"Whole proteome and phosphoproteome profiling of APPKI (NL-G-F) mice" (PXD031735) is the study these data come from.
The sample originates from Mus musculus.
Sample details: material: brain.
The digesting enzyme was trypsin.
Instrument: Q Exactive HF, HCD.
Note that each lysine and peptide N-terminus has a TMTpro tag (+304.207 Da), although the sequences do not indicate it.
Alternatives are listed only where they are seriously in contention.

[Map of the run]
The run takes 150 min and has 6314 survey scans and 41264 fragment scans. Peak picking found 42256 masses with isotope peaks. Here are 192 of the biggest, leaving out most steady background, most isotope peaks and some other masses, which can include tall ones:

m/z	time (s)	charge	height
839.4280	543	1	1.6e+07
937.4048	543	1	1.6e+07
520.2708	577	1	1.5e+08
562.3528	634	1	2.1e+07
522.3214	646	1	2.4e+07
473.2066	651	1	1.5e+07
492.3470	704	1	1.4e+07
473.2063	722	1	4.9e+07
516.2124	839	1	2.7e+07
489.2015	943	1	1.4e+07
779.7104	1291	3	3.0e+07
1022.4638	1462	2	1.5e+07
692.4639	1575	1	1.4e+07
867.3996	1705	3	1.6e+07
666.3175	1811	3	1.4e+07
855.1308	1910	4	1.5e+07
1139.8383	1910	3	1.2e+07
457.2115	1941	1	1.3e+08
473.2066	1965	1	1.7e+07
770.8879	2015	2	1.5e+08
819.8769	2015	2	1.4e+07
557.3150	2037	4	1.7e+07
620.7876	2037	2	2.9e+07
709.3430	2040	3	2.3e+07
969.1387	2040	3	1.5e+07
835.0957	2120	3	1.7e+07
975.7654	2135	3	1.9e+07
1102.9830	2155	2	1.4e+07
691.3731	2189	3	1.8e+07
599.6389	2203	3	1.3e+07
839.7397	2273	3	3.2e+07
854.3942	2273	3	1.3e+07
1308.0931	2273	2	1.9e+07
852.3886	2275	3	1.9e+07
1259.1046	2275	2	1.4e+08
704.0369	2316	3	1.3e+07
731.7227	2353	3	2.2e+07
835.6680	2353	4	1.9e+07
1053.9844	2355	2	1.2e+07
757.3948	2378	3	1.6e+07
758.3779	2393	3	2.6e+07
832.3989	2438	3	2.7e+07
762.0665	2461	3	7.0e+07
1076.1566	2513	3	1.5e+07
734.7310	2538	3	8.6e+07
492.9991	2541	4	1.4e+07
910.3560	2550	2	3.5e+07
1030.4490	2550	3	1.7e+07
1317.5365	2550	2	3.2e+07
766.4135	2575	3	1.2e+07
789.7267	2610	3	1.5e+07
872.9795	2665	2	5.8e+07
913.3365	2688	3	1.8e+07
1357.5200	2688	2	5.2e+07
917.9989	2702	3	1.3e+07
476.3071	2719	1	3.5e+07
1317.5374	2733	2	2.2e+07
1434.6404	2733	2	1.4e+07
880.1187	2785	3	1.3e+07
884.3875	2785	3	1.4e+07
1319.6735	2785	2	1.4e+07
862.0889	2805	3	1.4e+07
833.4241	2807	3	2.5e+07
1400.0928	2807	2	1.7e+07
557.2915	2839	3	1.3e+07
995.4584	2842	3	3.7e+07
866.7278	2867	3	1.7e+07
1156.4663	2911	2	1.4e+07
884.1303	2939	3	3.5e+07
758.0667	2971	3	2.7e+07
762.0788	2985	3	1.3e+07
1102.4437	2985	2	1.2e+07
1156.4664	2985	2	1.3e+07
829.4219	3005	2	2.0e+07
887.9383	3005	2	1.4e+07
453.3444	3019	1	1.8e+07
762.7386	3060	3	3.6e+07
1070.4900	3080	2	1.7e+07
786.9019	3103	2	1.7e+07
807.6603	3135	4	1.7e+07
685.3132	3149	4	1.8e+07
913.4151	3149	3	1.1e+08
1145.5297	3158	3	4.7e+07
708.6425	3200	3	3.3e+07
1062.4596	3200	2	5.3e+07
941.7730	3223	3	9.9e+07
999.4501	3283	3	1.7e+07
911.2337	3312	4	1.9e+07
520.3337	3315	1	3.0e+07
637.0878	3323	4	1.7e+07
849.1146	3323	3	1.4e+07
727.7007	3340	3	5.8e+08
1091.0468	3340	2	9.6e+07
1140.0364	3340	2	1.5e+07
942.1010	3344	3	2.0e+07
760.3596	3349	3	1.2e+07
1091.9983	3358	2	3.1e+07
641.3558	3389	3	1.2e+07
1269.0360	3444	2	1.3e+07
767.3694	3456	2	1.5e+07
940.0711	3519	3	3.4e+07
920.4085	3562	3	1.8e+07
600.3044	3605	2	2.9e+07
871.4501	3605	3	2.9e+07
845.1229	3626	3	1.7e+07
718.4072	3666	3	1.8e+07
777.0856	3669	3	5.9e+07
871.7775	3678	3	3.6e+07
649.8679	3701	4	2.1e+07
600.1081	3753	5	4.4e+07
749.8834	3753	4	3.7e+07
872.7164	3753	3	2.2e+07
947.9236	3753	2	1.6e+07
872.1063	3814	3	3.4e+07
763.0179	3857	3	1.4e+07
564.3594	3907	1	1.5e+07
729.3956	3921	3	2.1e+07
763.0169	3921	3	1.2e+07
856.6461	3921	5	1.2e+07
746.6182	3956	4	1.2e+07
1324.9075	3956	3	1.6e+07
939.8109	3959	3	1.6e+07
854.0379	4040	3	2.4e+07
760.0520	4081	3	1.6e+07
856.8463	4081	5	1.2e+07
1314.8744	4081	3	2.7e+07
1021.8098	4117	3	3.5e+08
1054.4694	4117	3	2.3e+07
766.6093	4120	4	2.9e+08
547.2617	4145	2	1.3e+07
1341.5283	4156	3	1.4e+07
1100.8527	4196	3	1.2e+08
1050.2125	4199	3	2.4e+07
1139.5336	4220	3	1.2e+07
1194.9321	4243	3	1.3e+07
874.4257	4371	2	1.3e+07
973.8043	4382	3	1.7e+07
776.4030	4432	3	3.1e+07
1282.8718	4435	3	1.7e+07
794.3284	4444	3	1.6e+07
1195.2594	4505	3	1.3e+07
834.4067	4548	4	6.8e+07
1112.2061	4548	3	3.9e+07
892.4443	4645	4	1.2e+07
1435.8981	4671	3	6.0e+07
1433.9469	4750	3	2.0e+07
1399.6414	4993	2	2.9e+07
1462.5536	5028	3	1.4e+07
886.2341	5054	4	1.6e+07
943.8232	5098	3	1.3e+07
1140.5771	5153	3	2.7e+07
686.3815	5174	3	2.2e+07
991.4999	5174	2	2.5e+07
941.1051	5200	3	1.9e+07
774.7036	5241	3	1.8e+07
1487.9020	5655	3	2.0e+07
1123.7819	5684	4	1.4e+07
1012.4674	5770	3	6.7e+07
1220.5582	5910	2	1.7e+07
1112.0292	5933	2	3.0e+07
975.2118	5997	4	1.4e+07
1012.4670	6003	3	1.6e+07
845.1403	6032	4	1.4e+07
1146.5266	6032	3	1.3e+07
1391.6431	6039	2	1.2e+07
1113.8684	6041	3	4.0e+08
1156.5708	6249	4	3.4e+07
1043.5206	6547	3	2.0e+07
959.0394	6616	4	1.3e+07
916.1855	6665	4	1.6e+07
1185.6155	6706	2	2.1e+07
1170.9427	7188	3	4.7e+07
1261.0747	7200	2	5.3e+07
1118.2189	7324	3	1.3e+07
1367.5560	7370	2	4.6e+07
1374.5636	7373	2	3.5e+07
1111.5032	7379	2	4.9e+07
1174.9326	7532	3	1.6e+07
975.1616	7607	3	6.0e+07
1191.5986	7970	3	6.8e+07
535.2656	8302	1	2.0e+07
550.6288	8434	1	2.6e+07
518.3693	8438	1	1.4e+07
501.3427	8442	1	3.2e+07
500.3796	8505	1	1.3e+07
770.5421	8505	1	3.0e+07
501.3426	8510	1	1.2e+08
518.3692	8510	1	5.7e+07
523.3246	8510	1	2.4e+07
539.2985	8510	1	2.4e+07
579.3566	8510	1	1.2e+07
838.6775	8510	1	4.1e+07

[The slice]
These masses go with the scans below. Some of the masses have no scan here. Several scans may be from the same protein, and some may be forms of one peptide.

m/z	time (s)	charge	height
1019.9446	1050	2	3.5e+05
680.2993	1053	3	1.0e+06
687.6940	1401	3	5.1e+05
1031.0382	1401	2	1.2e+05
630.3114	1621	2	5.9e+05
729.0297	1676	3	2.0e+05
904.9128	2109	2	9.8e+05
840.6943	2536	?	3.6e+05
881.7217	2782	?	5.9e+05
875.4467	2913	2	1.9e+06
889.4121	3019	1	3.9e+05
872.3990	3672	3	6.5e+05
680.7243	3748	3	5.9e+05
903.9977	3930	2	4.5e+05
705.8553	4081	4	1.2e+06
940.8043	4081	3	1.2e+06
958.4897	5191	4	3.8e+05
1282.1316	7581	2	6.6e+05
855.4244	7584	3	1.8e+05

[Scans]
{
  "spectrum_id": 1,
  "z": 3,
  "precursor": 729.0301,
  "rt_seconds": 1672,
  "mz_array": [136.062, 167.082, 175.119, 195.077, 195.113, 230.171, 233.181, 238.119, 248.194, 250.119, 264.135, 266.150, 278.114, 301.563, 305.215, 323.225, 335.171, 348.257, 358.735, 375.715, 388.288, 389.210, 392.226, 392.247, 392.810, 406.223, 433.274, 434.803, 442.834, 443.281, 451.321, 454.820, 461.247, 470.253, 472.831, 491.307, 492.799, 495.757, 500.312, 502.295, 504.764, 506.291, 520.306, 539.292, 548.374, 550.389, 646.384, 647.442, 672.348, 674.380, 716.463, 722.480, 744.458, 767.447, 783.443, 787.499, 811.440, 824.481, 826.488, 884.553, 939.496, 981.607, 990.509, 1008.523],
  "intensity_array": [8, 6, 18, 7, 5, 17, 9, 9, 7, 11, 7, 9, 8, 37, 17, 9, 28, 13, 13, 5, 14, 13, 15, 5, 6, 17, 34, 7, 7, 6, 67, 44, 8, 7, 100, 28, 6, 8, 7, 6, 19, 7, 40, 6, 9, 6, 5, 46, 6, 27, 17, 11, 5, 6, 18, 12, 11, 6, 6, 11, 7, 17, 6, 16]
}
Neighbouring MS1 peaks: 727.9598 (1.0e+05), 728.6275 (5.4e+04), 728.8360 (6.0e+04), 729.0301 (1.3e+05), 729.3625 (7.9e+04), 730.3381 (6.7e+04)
Assignment: QSPGHQS[+79.9663]PPAS[+79.9663]PVK
Chance of being right: 0.99
Competing matches: none found
Matched peaks:
451.321 → y1
550.389 → y2
647.442 → y3
433.274 → b1
520.306 → b2
674.380 → b4
811.440 → b5
406.223 → b5^2
939.496 → b6
470.253 → b6^2
716.463 → y4-H3PO4
358.735 → y4-H3PO4^2
787.499 → y5-H3PO4
884.553 → y6-H3PO4
981.607 → y7-H3PO4
491.307 → y7-H3PO4^2
502.295 → b2-H2O
461.247 → b6-H2O^2
1008.523 → b7-H3PO4
504.764 → b7-H3PO4^2
646.384 → a4
783.443 → a5
195.113 → internal-PP
266.150 → internal-PPA
305.215 → whole tag

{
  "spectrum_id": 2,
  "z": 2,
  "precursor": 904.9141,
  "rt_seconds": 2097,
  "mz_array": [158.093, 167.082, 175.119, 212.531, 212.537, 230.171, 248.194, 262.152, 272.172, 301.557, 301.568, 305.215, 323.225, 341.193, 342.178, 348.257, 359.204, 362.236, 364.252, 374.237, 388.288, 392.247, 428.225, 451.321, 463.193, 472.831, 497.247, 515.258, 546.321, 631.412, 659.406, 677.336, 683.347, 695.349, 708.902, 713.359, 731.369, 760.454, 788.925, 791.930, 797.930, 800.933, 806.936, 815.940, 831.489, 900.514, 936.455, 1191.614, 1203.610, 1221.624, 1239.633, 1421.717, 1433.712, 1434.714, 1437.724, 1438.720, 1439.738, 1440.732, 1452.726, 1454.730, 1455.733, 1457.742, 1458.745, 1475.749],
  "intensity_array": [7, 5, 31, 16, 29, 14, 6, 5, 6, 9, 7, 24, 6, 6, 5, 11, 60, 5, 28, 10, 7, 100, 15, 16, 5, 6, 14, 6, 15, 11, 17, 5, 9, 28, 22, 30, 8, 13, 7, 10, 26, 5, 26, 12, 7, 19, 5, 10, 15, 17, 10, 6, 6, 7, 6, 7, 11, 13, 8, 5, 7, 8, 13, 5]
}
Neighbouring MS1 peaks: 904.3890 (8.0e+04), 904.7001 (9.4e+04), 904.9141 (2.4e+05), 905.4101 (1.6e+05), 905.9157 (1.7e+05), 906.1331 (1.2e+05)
Assignment: SPGLTAS[+79.9663]PTSS[+79.9663]PSR
Chance of being right: 0.98
Competing matches: none found
Matched peaks:
175.119 → y1
262.152 → y2
359.204 → y3
392.247 → b1
546.321 → b3
659.406 → b4
760.454 → b5
831.489 → b6
158.093 → y1-NH3
341.193 → y3-H2O
342.178 → y3-NH3
428.225 → y4-H3PO4
515.258 → y5-H3PO4
713.359 → y7-H3PO4
900.514 → b7-H3PO4
364.252 → a1
631.412 → a4
305.215 → whole tag

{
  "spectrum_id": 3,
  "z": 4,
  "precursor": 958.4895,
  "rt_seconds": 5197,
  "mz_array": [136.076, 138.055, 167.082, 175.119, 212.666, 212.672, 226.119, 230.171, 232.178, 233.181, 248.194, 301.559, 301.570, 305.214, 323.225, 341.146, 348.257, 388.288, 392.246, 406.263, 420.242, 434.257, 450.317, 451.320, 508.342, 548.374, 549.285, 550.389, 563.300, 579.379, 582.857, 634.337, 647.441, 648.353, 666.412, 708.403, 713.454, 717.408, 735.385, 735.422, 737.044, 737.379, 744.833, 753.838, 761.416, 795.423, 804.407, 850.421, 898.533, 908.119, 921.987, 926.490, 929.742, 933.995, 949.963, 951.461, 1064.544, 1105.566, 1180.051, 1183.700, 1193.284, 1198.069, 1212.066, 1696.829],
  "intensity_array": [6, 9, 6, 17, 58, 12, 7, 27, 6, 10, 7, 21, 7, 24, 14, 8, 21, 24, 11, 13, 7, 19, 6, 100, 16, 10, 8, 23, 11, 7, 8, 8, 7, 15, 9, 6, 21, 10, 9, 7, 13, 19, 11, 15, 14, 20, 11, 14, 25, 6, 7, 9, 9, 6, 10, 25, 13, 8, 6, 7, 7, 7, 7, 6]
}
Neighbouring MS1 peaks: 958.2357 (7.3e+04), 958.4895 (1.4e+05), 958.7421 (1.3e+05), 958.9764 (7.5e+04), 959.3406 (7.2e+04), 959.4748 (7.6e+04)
Assignment: EEATSELPGAERPGRPASS[+79.9663]PQDATIGQYVK via the M+1 peak
Chance of being right: 0.70
Competing matches: EEATSELPGAERPGRPAS[+79.9663]SPQDATIGQYVK via the M+1 peak (confidence 0.15)
Same sequence; the site is what is uncertain.
Matched peaks (first sequence):
451.320 → y1
550.389 → y2
713.454 → y3
898.533 → y5
1183.700 → y8
434.257 → b1
563.300 → b2
634.337 → b3
735.385 → b4
951.461 → b6
1064.544 → b7
804.407 → b5-H2O
406.263 → a1
226.119 → internal-PGA
341.146 → internal-PQD
136.076 → immonium Y
305.214 → whole tag

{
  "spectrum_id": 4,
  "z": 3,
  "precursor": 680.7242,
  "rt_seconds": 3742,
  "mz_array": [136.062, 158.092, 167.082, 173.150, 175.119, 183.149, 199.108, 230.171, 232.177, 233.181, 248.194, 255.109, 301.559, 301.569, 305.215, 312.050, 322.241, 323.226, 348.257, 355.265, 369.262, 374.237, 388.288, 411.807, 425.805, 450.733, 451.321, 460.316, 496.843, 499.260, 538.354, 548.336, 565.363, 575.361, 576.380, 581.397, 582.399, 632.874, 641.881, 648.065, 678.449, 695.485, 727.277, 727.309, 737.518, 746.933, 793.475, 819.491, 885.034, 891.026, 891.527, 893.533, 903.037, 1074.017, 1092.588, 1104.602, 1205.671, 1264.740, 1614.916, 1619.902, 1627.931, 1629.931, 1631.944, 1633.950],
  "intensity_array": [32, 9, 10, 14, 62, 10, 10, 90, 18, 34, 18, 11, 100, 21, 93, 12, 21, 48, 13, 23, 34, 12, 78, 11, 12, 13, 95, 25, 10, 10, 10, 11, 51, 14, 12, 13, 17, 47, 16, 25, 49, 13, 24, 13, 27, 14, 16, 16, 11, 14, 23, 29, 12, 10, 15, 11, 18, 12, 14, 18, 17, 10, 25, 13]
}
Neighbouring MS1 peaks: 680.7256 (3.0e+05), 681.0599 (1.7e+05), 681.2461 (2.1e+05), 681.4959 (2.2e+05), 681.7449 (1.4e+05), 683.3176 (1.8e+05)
Assignment: KIS[+79.9663]TEDINK
Chance of being right: 0.95
Competing matches: none found
Matched peaks:
451.321 → y1
565.363 → y2
678.449 → y3
793.475 → y4
737.518 → b1
369.262 → b1^2
425.805 → b2^2
548.336 → y2-NH3
1092.588 → y7-H3PO4
1205.671 → y8-H3PO4
460.316 → b3-H3PO4^2
575.361 → b5-H3PO4^2
1264.740 → b6-H3PO4
632.874 → b6-H3PO4^2
648.065 → precursor-H3PO4^3
305.215 → whole tag

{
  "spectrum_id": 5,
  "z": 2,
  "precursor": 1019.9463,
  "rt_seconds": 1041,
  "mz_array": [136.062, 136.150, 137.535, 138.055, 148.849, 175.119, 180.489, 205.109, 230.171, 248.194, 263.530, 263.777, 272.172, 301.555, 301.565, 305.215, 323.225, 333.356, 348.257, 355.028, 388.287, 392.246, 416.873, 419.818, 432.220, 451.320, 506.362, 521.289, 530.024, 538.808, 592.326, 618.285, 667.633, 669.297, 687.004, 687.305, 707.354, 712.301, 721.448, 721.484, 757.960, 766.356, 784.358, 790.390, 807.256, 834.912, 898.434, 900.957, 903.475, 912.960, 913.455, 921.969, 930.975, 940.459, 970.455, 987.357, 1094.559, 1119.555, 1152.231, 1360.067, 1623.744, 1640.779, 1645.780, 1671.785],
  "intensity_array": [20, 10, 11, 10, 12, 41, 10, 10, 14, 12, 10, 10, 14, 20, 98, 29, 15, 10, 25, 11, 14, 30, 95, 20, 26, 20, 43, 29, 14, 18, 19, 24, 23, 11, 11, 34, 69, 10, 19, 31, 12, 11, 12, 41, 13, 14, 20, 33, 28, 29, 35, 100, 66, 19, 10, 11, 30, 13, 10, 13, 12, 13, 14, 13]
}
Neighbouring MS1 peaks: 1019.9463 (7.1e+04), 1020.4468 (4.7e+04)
Assignment: SEADT[+79.9663]LPRS[+79.9663]GEQER
Chance of being right: 0.99
Competing matches: none found
Matched peaks:
175.119 → y1
432.220 → y3
618.285 → y5
392.246 → b1
521.289 → b2
592.326 → b3
707.354 → b4
687.305 → y6-H3PO4
940.459 → y8-H3PO4
790.390 → b5-H3PO4
903.475 → b6-H3PO4
305.215 → whole tag

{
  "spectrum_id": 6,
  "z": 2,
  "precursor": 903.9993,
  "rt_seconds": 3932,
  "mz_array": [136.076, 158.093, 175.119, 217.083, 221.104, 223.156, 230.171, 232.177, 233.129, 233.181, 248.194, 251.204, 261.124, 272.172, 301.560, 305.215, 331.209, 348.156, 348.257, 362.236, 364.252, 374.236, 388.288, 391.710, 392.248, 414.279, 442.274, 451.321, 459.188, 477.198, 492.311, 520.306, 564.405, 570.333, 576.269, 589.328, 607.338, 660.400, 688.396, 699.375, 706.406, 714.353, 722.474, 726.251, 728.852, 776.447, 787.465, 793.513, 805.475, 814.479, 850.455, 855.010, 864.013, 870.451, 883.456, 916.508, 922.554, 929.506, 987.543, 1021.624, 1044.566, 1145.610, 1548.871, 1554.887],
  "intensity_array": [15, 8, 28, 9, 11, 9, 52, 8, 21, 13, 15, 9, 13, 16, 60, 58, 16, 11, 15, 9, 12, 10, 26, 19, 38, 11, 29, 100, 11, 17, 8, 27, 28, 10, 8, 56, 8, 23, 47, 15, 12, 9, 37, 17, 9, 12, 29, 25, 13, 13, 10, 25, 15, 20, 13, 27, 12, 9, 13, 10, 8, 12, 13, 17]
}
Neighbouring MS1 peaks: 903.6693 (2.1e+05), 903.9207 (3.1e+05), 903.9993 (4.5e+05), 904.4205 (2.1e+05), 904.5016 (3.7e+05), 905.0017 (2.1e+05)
Assignment: SQS[+79.9663]VVEAGTLK
Chance of being right: 0.99
Competing matches: none found
Matched peaks:
451.321 → y1
564.405 → y2
722.474 → y4
793.513 → y5
922.554 → y6
1021.624 → y7
392.248 → b1
520.306 → b2
699.375 → y10-H2O^2
589.328 → b3-H3PO4
688.396 → b4-H3PO4
787.465 → b5-H3PO4
916.508 → b6-H3PO4
987.543 → b7-H3PO4
1044.566 → b8-H3PO4
1145.610 → b9-H3PO4
364.252 → a1
492.311 → a2
855.010 → precursor-H3PO4^2
305.215 → whole tag

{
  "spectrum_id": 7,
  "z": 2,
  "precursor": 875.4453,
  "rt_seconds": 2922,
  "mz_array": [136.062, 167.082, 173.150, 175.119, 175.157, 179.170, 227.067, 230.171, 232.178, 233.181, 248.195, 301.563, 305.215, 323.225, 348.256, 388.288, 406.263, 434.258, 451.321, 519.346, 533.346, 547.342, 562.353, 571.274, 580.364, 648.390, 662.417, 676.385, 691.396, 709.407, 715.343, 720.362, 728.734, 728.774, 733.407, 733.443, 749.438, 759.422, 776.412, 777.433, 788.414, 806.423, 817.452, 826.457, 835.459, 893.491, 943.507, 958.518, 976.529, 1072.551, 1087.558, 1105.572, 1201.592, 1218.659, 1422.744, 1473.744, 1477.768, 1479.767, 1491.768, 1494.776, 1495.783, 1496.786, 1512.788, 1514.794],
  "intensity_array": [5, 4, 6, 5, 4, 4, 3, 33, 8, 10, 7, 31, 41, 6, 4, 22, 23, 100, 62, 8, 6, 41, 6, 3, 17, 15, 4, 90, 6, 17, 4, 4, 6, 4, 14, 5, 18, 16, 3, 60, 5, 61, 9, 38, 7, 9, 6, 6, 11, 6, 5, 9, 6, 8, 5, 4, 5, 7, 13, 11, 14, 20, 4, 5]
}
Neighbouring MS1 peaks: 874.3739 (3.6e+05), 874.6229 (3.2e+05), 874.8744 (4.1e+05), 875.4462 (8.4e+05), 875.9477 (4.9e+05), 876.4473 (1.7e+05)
Assignment: ELETPS[+79.9663]EEK
Chance of being right: 0.80
Competing matches: ELET[+79.9663]PSEEK (confidence 0.20)
Same sequence; the site is what is uncertain.
Matched peaks (first sequence):
451.321 → y1
580.364 → y2
709.407 → y3
434.258 → b1
547.342 → b2
676.385 → b3
777.433 → b4
562.353 → y2-H2O
691.396 → y3-H2O
976.529 → y6-H3PO4
1105.572 → y7-H3PO4
1218.659 → y8-H3PO4
759.422 → b4-H2O
943.507 → b6-H3PO4
1072.551 → b7-H3PO4
1201.592 → b8-H3PO4
406.263 → a1
519.346 → a2
648.390 → a3
749.438 → a4
826.457 → precursor-H3PO4^2
305.215 → whole tag

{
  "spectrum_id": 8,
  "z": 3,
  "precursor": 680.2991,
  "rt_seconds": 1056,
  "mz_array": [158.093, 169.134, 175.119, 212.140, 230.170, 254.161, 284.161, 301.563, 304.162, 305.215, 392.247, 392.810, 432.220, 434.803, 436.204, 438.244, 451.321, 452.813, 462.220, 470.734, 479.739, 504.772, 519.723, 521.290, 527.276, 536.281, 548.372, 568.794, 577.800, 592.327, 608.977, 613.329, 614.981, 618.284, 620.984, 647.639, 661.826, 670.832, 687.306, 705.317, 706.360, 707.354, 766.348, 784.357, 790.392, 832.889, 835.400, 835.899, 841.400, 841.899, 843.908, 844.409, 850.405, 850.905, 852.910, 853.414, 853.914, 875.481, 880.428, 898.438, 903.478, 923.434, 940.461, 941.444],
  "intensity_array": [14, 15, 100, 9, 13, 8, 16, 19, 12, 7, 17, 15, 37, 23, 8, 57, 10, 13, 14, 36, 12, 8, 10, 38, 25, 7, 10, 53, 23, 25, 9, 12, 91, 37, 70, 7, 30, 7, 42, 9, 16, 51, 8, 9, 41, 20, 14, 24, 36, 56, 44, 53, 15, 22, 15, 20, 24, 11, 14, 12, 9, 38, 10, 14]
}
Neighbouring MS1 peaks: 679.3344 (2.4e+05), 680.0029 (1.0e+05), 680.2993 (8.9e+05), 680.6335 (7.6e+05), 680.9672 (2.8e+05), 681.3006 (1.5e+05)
The same neutral mass as scan 5, in a different charge state and at about the same time. Recurring here: scan 5's b1, b2, b3, b4, y1, y3 and y5.
Assignment: SEADT[+79.9663]LPRS[+79.9663]GEQER
Chance of being right: 0.99
Competing matches: none found
Matched peaks:
175.119 → y1
304.162 → y2
432.220 → y3
618.284 → y5
519.723 → y8^2
392.247 → b1
521.290 → b2
592.327 → b3
707.354 → b4
158.093 → y1-NH3
687.306 → y6-H3PO4
940.461 → y8-H3PO4
470.734 → y8-H3PO4^2
527.276 → y9-H3PO4^2
790.392 → b5-H3PO4
903.478 → b6-H3PO4
647.639 → precursor-H3PO4^3
305.215 → whole tag

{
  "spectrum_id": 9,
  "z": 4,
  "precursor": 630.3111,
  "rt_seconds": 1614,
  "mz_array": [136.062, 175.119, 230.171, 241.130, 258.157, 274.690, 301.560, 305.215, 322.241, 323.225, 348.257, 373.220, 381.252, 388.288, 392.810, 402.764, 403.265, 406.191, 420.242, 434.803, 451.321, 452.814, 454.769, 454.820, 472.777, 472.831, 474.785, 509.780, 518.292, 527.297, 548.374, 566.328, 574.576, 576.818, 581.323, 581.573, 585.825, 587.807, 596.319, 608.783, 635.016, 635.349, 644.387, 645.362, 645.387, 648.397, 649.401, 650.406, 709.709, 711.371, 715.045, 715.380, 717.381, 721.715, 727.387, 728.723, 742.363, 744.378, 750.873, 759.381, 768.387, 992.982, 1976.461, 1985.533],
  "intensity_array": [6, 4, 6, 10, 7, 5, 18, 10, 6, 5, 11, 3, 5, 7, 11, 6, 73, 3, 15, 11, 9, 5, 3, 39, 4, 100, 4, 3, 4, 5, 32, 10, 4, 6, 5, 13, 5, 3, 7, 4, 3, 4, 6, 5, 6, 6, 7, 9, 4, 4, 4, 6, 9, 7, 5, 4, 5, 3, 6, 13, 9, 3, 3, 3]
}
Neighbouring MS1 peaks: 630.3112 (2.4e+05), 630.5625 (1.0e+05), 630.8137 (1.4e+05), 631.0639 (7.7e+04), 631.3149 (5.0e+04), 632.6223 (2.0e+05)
Assignment: DRS[+79.9663]PHRSS[+79.9663]PNDTRPK
Chance of being right: 0.75
Competing matches: DRS[+79.9663]PHRS[+79.9663]SPNDTRPK (confidence 0.15); DRSPHRS[+79.9663]S[+79.9663]PNDTRPK (confidence 0.10)
Same sequence; the site is what is uncertain.
Matched peaks (first sequence):
451.321 → y1
548.374 → y2
274.690 → y2^2
403.265 → y4^2
566.328 → y7^2
420.242 → b1
645.362 → b3-H3PO4
518.292 → b6-H3PO4^2
305.215 → whole tag

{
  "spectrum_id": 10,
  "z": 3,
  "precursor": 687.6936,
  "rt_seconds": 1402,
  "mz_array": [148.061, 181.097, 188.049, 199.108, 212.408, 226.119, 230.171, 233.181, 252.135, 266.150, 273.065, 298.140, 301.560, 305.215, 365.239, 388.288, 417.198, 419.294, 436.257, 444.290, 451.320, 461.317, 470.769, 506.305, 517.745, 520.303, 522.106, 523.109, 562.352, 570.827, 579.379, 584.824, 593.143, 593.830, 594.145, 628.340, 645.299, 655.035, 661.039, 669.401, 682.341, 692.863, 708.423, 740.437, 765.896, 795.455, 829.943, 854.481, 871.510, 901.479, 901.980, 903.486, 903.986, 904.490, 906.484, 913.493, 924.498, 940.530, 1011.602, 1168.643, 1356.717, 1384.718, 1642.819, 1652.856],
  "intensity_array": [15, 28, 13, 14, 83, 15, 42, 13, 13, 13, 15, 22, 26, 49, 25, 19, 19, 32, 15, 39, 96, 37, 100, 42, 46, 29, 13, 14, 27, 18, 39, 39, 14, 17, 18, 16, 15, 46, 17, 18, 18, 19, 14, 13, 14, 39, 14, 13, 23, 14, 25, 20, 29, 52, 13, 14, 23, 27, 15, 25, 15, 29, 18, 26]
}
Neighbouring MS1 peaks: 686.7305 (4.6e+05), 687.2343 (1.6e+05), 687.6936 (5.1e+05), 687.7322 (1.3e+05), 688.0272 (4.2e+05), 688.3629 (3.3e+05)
Assignment: RPQANS[+79.9663]VESEQK
Chance of being right: 0.99
Competing matches: none found
Matched peaks:
451.320 → y1
579.379 → y2
708.423 → y3
795.455 → y4
924.498 → y5
461.317 → b1
871.510 → b5
436.257 → b5^2
562.352 → y2-NH3
906.484 → y5-H2O
669.401 → b3-NH3
740.437 → b4-NH3
854.481 → b5-NH3
940.530 → b6-H3PO4
470.769 → b6-H3PO4^2
520.303 → b7-H3PO4^2
1168.643 → b8-H3PO4
584.824 → b8-H3PO4^2
628.340 → b9-H3PO4^2
1384.718 → b10-H3PO4
692.863 → b10-H3PO4^2
655.035 → precursor-H3PO4^3
226.119 → internal-PQ
305.215 → whole tag

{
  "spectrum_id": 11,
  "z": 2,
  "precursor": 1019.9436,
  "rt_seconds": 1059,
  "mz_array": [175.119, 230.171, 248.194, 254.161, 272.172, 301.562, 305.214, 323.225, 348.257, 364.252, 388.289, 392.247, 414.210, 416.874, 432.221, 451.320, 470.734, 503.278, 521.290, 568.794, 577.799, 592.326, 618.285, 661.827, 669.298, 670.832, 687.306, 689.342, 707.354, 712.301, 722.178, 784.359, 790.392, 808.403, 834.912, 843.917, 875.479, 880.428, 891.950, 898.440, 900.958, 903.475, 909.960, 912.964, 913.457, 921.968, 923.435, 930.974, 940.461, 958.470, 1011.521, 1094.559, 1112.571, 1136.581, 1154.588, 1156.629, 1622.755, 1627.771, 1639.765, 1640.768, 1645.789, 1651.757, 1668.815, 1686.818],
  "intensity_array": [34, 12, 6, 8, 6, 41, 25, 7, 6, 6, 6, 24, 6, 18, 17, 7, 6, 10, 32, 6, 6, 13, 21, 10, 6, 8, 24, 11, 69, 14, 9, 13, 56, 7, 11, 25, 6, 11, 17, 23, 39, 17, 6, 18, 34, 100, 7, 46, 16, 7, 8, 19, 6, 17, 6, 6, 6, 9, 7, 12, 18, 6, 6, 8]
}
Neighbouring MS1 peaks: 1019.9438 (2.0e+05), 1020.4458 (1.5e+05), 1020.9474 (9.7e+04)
The same neutral mass as scan 8, in a different charge state and at about the same time. Shared peaks include scan 8's b1, b2, b3, b4, y1, y3 and y5.
Assignment: SEADT[+79.9663]LPRS[+79.9663]GEQER
Chance of being right: 0.99
Competing matches: none found
Matched peaks:
175.119 → y1
432.221 → y3
618.285 → y5
392.247 → b1
521.290 → b2
592.326 → b3
707.354 → b4
414.210 → y3-H2O
687.306 → y6-H3PO4
940.461 → y8-H3PO4
470.734 → y8-H3PO4^2
503.278 → b2-H2O
689.342 → b4-H2O
790.392 → b5-H3PO4
903.475 → b6-H3PO4
1156.629 → b8-H3PO4
364.252 → a1
305.214 → whole tag

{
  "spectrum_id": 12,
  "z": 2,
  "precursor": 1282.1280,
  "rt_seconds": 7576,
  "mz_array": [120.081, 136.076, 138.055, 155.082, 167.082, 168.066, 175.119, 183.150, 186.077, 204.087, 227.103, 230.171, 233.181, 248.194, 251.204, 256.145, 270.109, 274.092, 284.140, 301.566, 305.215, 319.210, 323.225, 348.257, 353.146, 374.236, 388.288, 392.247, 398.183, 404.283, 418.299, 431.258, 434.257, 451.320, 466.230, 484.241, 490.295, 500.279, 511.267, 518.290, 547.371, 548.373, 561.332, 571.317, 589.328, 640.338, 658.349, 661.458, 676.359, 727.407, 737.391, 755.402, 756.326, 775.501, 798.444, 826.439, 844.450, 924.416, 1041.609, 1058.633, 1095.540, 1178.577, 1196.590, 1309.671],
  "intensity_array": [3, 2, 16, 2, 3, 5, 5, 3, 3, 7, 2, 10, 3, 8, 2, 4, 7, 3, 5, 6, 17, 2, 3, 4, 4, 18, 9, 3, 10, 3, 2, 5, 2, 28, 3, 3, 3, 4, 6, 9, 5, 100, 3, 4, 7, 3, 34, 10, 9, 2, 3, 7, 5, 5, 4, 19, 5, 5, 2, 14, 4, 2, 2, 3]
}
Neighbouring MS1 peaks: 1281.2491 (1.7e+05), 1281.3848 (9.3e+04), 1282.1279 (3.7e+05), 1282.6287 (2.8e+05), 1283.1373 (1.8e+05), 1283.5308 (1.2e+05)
Assignment: S[+79.9663]GSASPAPGDT[+79.9663]LPWNLPK
Chance of being right: 0.55
Competing matches: SGS[+79.9663]ASPAPGDT[+79.9663]LPWNLPK (confidence 0.30); S[+79.9663]GSAS[+79.9663]PAPGDTLPWNLPK (confidence 0.10)
Same sequence; the site is what is uncertain.
Matched peaks (first sequence):
451.320 → y1
548.373 → y2
661.458 → y3
775.501 → y4
1058.633 → y6
1041.609 → y6-NH3
431.258 → b2-H3PO4
518.290 → b3-H3PO4
589.328 → b4-H3PO4
676.359 → b5-H3PO4
756.326 → b5-H2O
844.450 → b7-H3PO4
924.416 → b7-H2O
155.082 → internal-PG
256.145 → internal-PW-CO
270.109 → internal-PGD
284.140 → internal-PW
398.183 → internal-PWN
511.267 → internal-LPWN
305.215 → whole tag

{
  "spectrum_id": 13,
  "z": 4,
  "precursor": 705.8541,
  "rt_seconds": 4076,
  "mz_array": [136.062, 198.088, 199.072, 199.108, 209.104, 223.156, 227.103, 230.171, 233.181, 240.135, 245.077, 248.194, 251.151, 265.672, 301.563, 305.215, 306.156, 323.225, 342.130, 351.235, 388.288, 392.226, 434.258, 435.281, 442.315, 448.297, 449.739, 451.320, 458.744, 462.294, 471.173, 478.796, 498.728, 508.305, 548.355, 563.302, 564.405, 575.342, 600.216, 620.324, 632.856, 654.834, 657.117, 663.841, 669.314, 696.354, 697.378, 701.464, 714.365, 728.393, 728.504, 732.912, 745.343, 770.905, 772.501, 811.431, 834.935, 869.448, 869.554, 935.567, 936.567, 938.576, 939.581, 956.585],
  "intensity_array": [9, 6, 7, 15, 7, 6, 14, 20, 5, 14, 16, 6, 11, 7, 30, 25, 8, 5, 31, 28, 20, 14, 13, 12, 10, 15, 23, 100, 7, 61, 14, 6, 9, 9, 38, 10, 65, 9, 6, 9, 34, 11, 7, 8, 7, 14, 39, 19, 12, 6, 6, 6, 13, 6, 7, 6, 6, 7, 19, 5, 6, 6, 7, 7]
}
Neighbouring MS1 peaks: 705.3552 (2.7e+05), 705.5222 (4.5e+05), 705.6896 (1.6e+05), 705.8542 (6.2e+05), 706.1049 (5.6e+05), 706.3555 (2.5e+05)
Assignment: SRPS[+79.9663]S[+79.9663]DLNNSTLQSPAHLK
Chance of being right: 0.50
Competing matches: S[+79.9663]RPSS[+79.9663]DLNNSTLQSPAHLK (confidence 0.20); S[+79.9663]RPS[+79.9663]SDLNNSTLQSPAHLK (confidence 0.15)
Same sequence; the site is what is uncertain.
Matched peaks (first sequence):
451.320 → y1
564.405 → y2
701.464 → y3
351.235 → y3^2
772.501 → y4
869.554 → y5
435.281 → y5^2
956.585 → y6
478.796 → y6^2
938.576 → y6-H2O
265.672 → b2-H2O^2
498.728 → b6-H3PO4^2
669.314 → b9-H3PO4^2
306.156 → internal-PAH
305.215 → whole tag
939.581 → y6-H2O+i

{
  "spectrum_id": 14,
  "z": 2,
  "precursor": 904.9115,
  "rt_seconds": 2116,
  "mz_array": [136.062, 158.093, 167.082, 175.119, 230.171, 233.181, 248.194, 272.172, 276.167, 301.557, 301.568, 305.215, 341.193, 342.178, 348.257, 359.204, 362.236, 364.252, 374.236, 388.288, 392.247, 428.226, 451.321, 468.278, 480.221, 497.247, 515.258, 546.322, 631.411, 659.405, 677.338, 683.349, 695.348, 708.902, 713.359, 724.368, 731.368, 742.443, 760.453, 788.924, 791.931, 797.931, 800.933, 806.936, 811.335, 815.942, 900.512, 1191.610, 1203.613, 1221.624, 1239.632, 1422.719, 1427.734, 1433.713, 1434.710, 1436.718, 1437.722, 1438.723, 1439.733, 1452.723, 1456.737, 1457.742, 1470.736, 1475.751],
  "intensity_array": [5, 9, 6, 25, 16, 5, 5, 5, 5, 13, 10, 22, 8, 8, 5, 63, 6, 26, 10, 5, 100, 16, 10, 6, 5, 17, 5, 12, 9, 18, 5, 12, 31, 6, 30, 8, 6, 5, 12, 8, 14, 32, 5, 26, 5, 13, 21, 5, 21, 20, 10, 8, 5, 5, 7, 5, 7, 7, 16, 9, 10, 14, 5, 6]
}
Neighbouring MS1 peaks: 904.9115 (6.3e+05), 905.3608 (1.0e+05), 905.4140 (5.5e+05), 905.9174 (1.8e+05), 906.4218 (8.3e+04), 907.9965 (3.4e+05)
Same precursor as scan 2 and at about the same time. Shared peaks include that scan's b1, b3, b4, b5, y1 and y3.
Assignment: SPGLTAS[+79.9663]PTSS[+79.9663]PSR
Chance of being right: 0.98
Competing matches: none found
Matched peaks:
175.119 → y1
359.204 → y3
811.335 → y7
392.247 → b1
546.322 → b3
659.405 → b4
760.453 → b5
158.093 → y1-NH3
341.193 → y3-H2O
342.178 → y3-NH3
428.226 → y4-H3PO4
515.258 → y5-H3PO4
713.359 → y7-H3PO4
742.443 → b5-H2O
900.512 → b7-H3PO4
364.252 → a1
631.411 → a4
305.215 → whole tag

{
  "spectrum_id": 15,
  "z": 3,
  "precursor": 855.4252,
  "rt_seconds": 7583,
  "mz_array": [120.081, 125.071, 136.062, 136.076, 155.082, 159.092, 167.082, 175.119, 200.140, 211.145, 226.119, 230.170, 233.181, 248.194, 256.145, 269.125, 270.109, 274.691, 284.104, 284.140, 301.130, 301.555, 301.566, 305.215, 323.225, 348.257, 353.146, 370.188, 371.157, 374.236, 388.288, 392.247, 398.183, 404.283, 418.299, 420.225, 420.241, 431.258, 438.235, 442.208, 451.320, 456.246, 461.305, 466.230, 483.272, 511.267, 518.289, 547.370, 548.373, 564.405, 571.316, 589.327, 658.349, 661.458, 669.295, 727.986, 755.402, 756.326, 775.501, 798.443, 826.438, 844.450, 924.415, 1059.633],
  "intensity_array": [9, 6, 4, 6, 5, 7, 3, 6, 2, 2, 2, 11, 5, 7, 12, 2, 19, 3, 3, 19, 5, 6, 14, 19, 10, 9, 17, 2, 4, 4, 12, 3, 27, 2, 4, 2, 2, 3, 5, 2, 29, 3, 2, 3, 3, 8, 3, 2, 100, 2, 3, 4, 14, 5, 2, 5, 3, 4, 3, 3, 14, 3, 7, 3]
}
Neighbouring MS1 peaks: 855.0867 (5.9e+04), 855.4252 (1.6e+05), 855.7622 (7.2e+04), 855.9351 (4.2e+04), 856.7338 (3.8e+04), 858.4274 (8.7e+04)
Assignment: SGS[+79.9663]AS[+79.9663]PAPGDTLPWNLPK via the M+1 peak
Chance of being right: 0.55
Competing matches: S[+79.9663]GSAS[+79.9663]PAPGDTLPWNLPK via the M+1 peak (confidence 0.30); SGS[+79.9663]ASPAPGDT[+79.9663]LPWNLPK via the M+1 peak (confidence 0.10)
Same sequence; the site is what is uncertain.
Matched peaks (first sequence):
451.320 → y1
548.373 → y2
274.691 → y2^2
661.458 → y3
775.501 → y4
392.247 → b1
798.443 → y12-NH3^2
431.258 → b2-H2O
518.289 → b3-H3PO4
589.327 → b4-H3PO4
669.295 → b4-H2O
756.326 → b5-H3PO4
924.415 → b7-H3PO4
226.119 → internal-APG
270.109 → internal-PGD
371.157 → internal-PGDT
398.183 → internal-PWN
511.267 → internal-LPWN
159.092 → immonium W
305.215 → whole tag

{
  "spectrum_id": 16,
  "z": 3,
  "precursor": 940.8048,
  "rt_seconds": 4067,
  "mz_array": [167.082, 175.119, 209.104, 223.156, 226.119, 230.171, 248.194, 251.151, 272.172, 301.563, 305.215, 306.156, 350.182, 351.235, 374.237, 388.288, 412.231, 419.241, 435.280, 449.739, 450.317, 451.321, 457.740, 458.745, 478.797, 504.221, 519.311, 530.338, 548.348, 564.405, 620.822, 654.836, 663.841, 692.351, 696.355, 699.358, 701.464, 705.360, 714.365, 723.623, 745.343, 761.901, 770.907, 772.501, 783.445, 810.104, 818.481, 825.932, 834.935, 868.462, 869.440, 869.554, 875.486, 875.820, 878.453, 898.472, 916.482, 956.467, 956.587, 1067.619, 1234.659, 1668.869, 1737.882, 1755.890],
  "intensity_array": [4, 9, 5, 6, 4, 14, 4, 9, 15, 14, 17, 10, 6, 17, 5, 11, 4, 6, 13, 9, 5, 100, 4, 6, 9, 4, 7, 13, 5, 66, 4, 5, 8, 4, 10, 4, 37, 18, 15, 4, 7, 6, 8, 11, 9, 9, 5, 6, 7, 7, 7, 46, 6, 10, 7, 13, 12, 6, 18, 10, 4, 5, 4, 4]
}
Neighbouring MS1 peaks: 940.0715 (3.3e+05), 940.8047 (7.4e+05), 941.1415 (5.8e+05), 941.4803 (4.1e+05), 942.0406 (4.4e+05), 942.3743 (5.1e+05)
Assignment: SRPSS[+79.9663]DLNNS[+79.9663]TLQSPAHLK
Chance of being right: 0.35
Competing matches: SRPS[+79.9663]SDLNNS[+79.9663]TLQSPAHLK (confidence 0.20); SRPSS[+79.9663]DLNNST[+79.9663]LQSPAHLK (confidence 0.15); S[+79.9663]RPSSDLNNS[+79.9663]TLQSPAHLK (confidence 0.10)
Same sequence; the site is what is uncertain.
Matched peaks (first sequence):
451.321 → y1
564.405 → y2
701.464 → y3
351.235 → y3^2
772.501 → y4
869.554 → y5
435.280 → y5^2
956.587 → y6
478.797 → y6^2
548.348 → b2
1067.619 → y7-NH3
530.338 → b2-H2O
916.482 → b6-H3PO4
458.745 → b6-H3PO4^2
209.104 → internal-AH
223.156 → internal-HL-CO
251.151 → internal-HL
306.156 → internal-PAH
419.241 → internal-PAHL
305.215 → whole tag

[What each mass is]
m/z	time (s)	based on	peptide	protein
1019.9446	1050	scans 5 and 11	SEADT[+79.9663]LPRS[+79.9663]GEQER	Hepacam
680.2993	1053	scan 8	SEADT[+79.9663]LPRS[+79.9663]GEQER	Hepacam
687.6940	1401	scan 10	RPQANS[+79.9663]VESEQK	Mark1
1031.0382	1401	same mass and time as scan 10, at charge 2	RPQANS[+79.9663]VESEQK	Mark1
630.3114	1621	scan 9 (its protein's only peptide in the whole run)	DRS[+79.9663]PHRSS[+79.9663]PNDTRPK (site uncertain)	Phf6 (rests on one peptide)
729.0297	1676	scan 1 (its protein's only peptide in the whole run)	QSPGHQS[+79.9663]PPAS[+79.9663]PVK	Znf687 (rests on one peptide)
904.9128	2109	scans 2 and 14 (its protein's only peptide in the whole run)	SPGLTAS[+79.9663]PTSS[+79.9663]PSR	Fhip1b (rests on one peptide)
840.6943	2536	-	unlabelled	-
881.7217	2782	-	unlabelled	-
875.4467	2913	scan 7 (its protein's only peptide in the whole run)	ELETPS[+79.9663]EEK (site uncertain)	Bcan (rests on one peptide)
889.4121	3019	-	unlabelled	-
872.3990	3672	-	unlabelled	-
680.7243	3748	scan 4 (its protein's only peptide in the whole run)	KIS[+79.9663]TEDINK	Cdk16 (rests on one peptide)
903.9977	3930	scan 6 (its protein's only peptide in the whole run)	SQS[+79.9663]VVEAGTLK	Clvs1 (rests on one peptide)
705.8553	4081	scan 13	SRPS[+79.9663]S[+79.9663]DLNNSTLQSPAHLK (site uncertain)	Mark1
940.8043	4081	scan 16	SRPSS[+79.9663]DLNNS[+79.9663]TLQSPAHLK (only a guess)	Mark1, if the peptide is right
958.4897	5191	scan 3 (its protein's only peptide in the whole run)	EEATSELPGAERPGRPASS[+79.9663]PQDATIGQYVK via the M+1 peak (site uncertain)	Kank4 (rests on one peptide)
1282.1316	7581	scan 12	S[+79.9663]GSASPAPGDT[+79.9663]LPWNLPK (site uncertain)	Dst
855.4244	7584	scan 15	SGS[+79.9663]AS[+79.9663]PAPGDTLPWNLPK via the M+1 peak (site uncertain)	Dst

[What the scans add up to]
- Scans 10 and 13: 2 peptides of Serine/threonine-protein kinase MARK1 (Mark1, Q8VHJ5). These scans cover residues 390-408 and 439-450 of its 795 residues. Scan 16 may belong here too.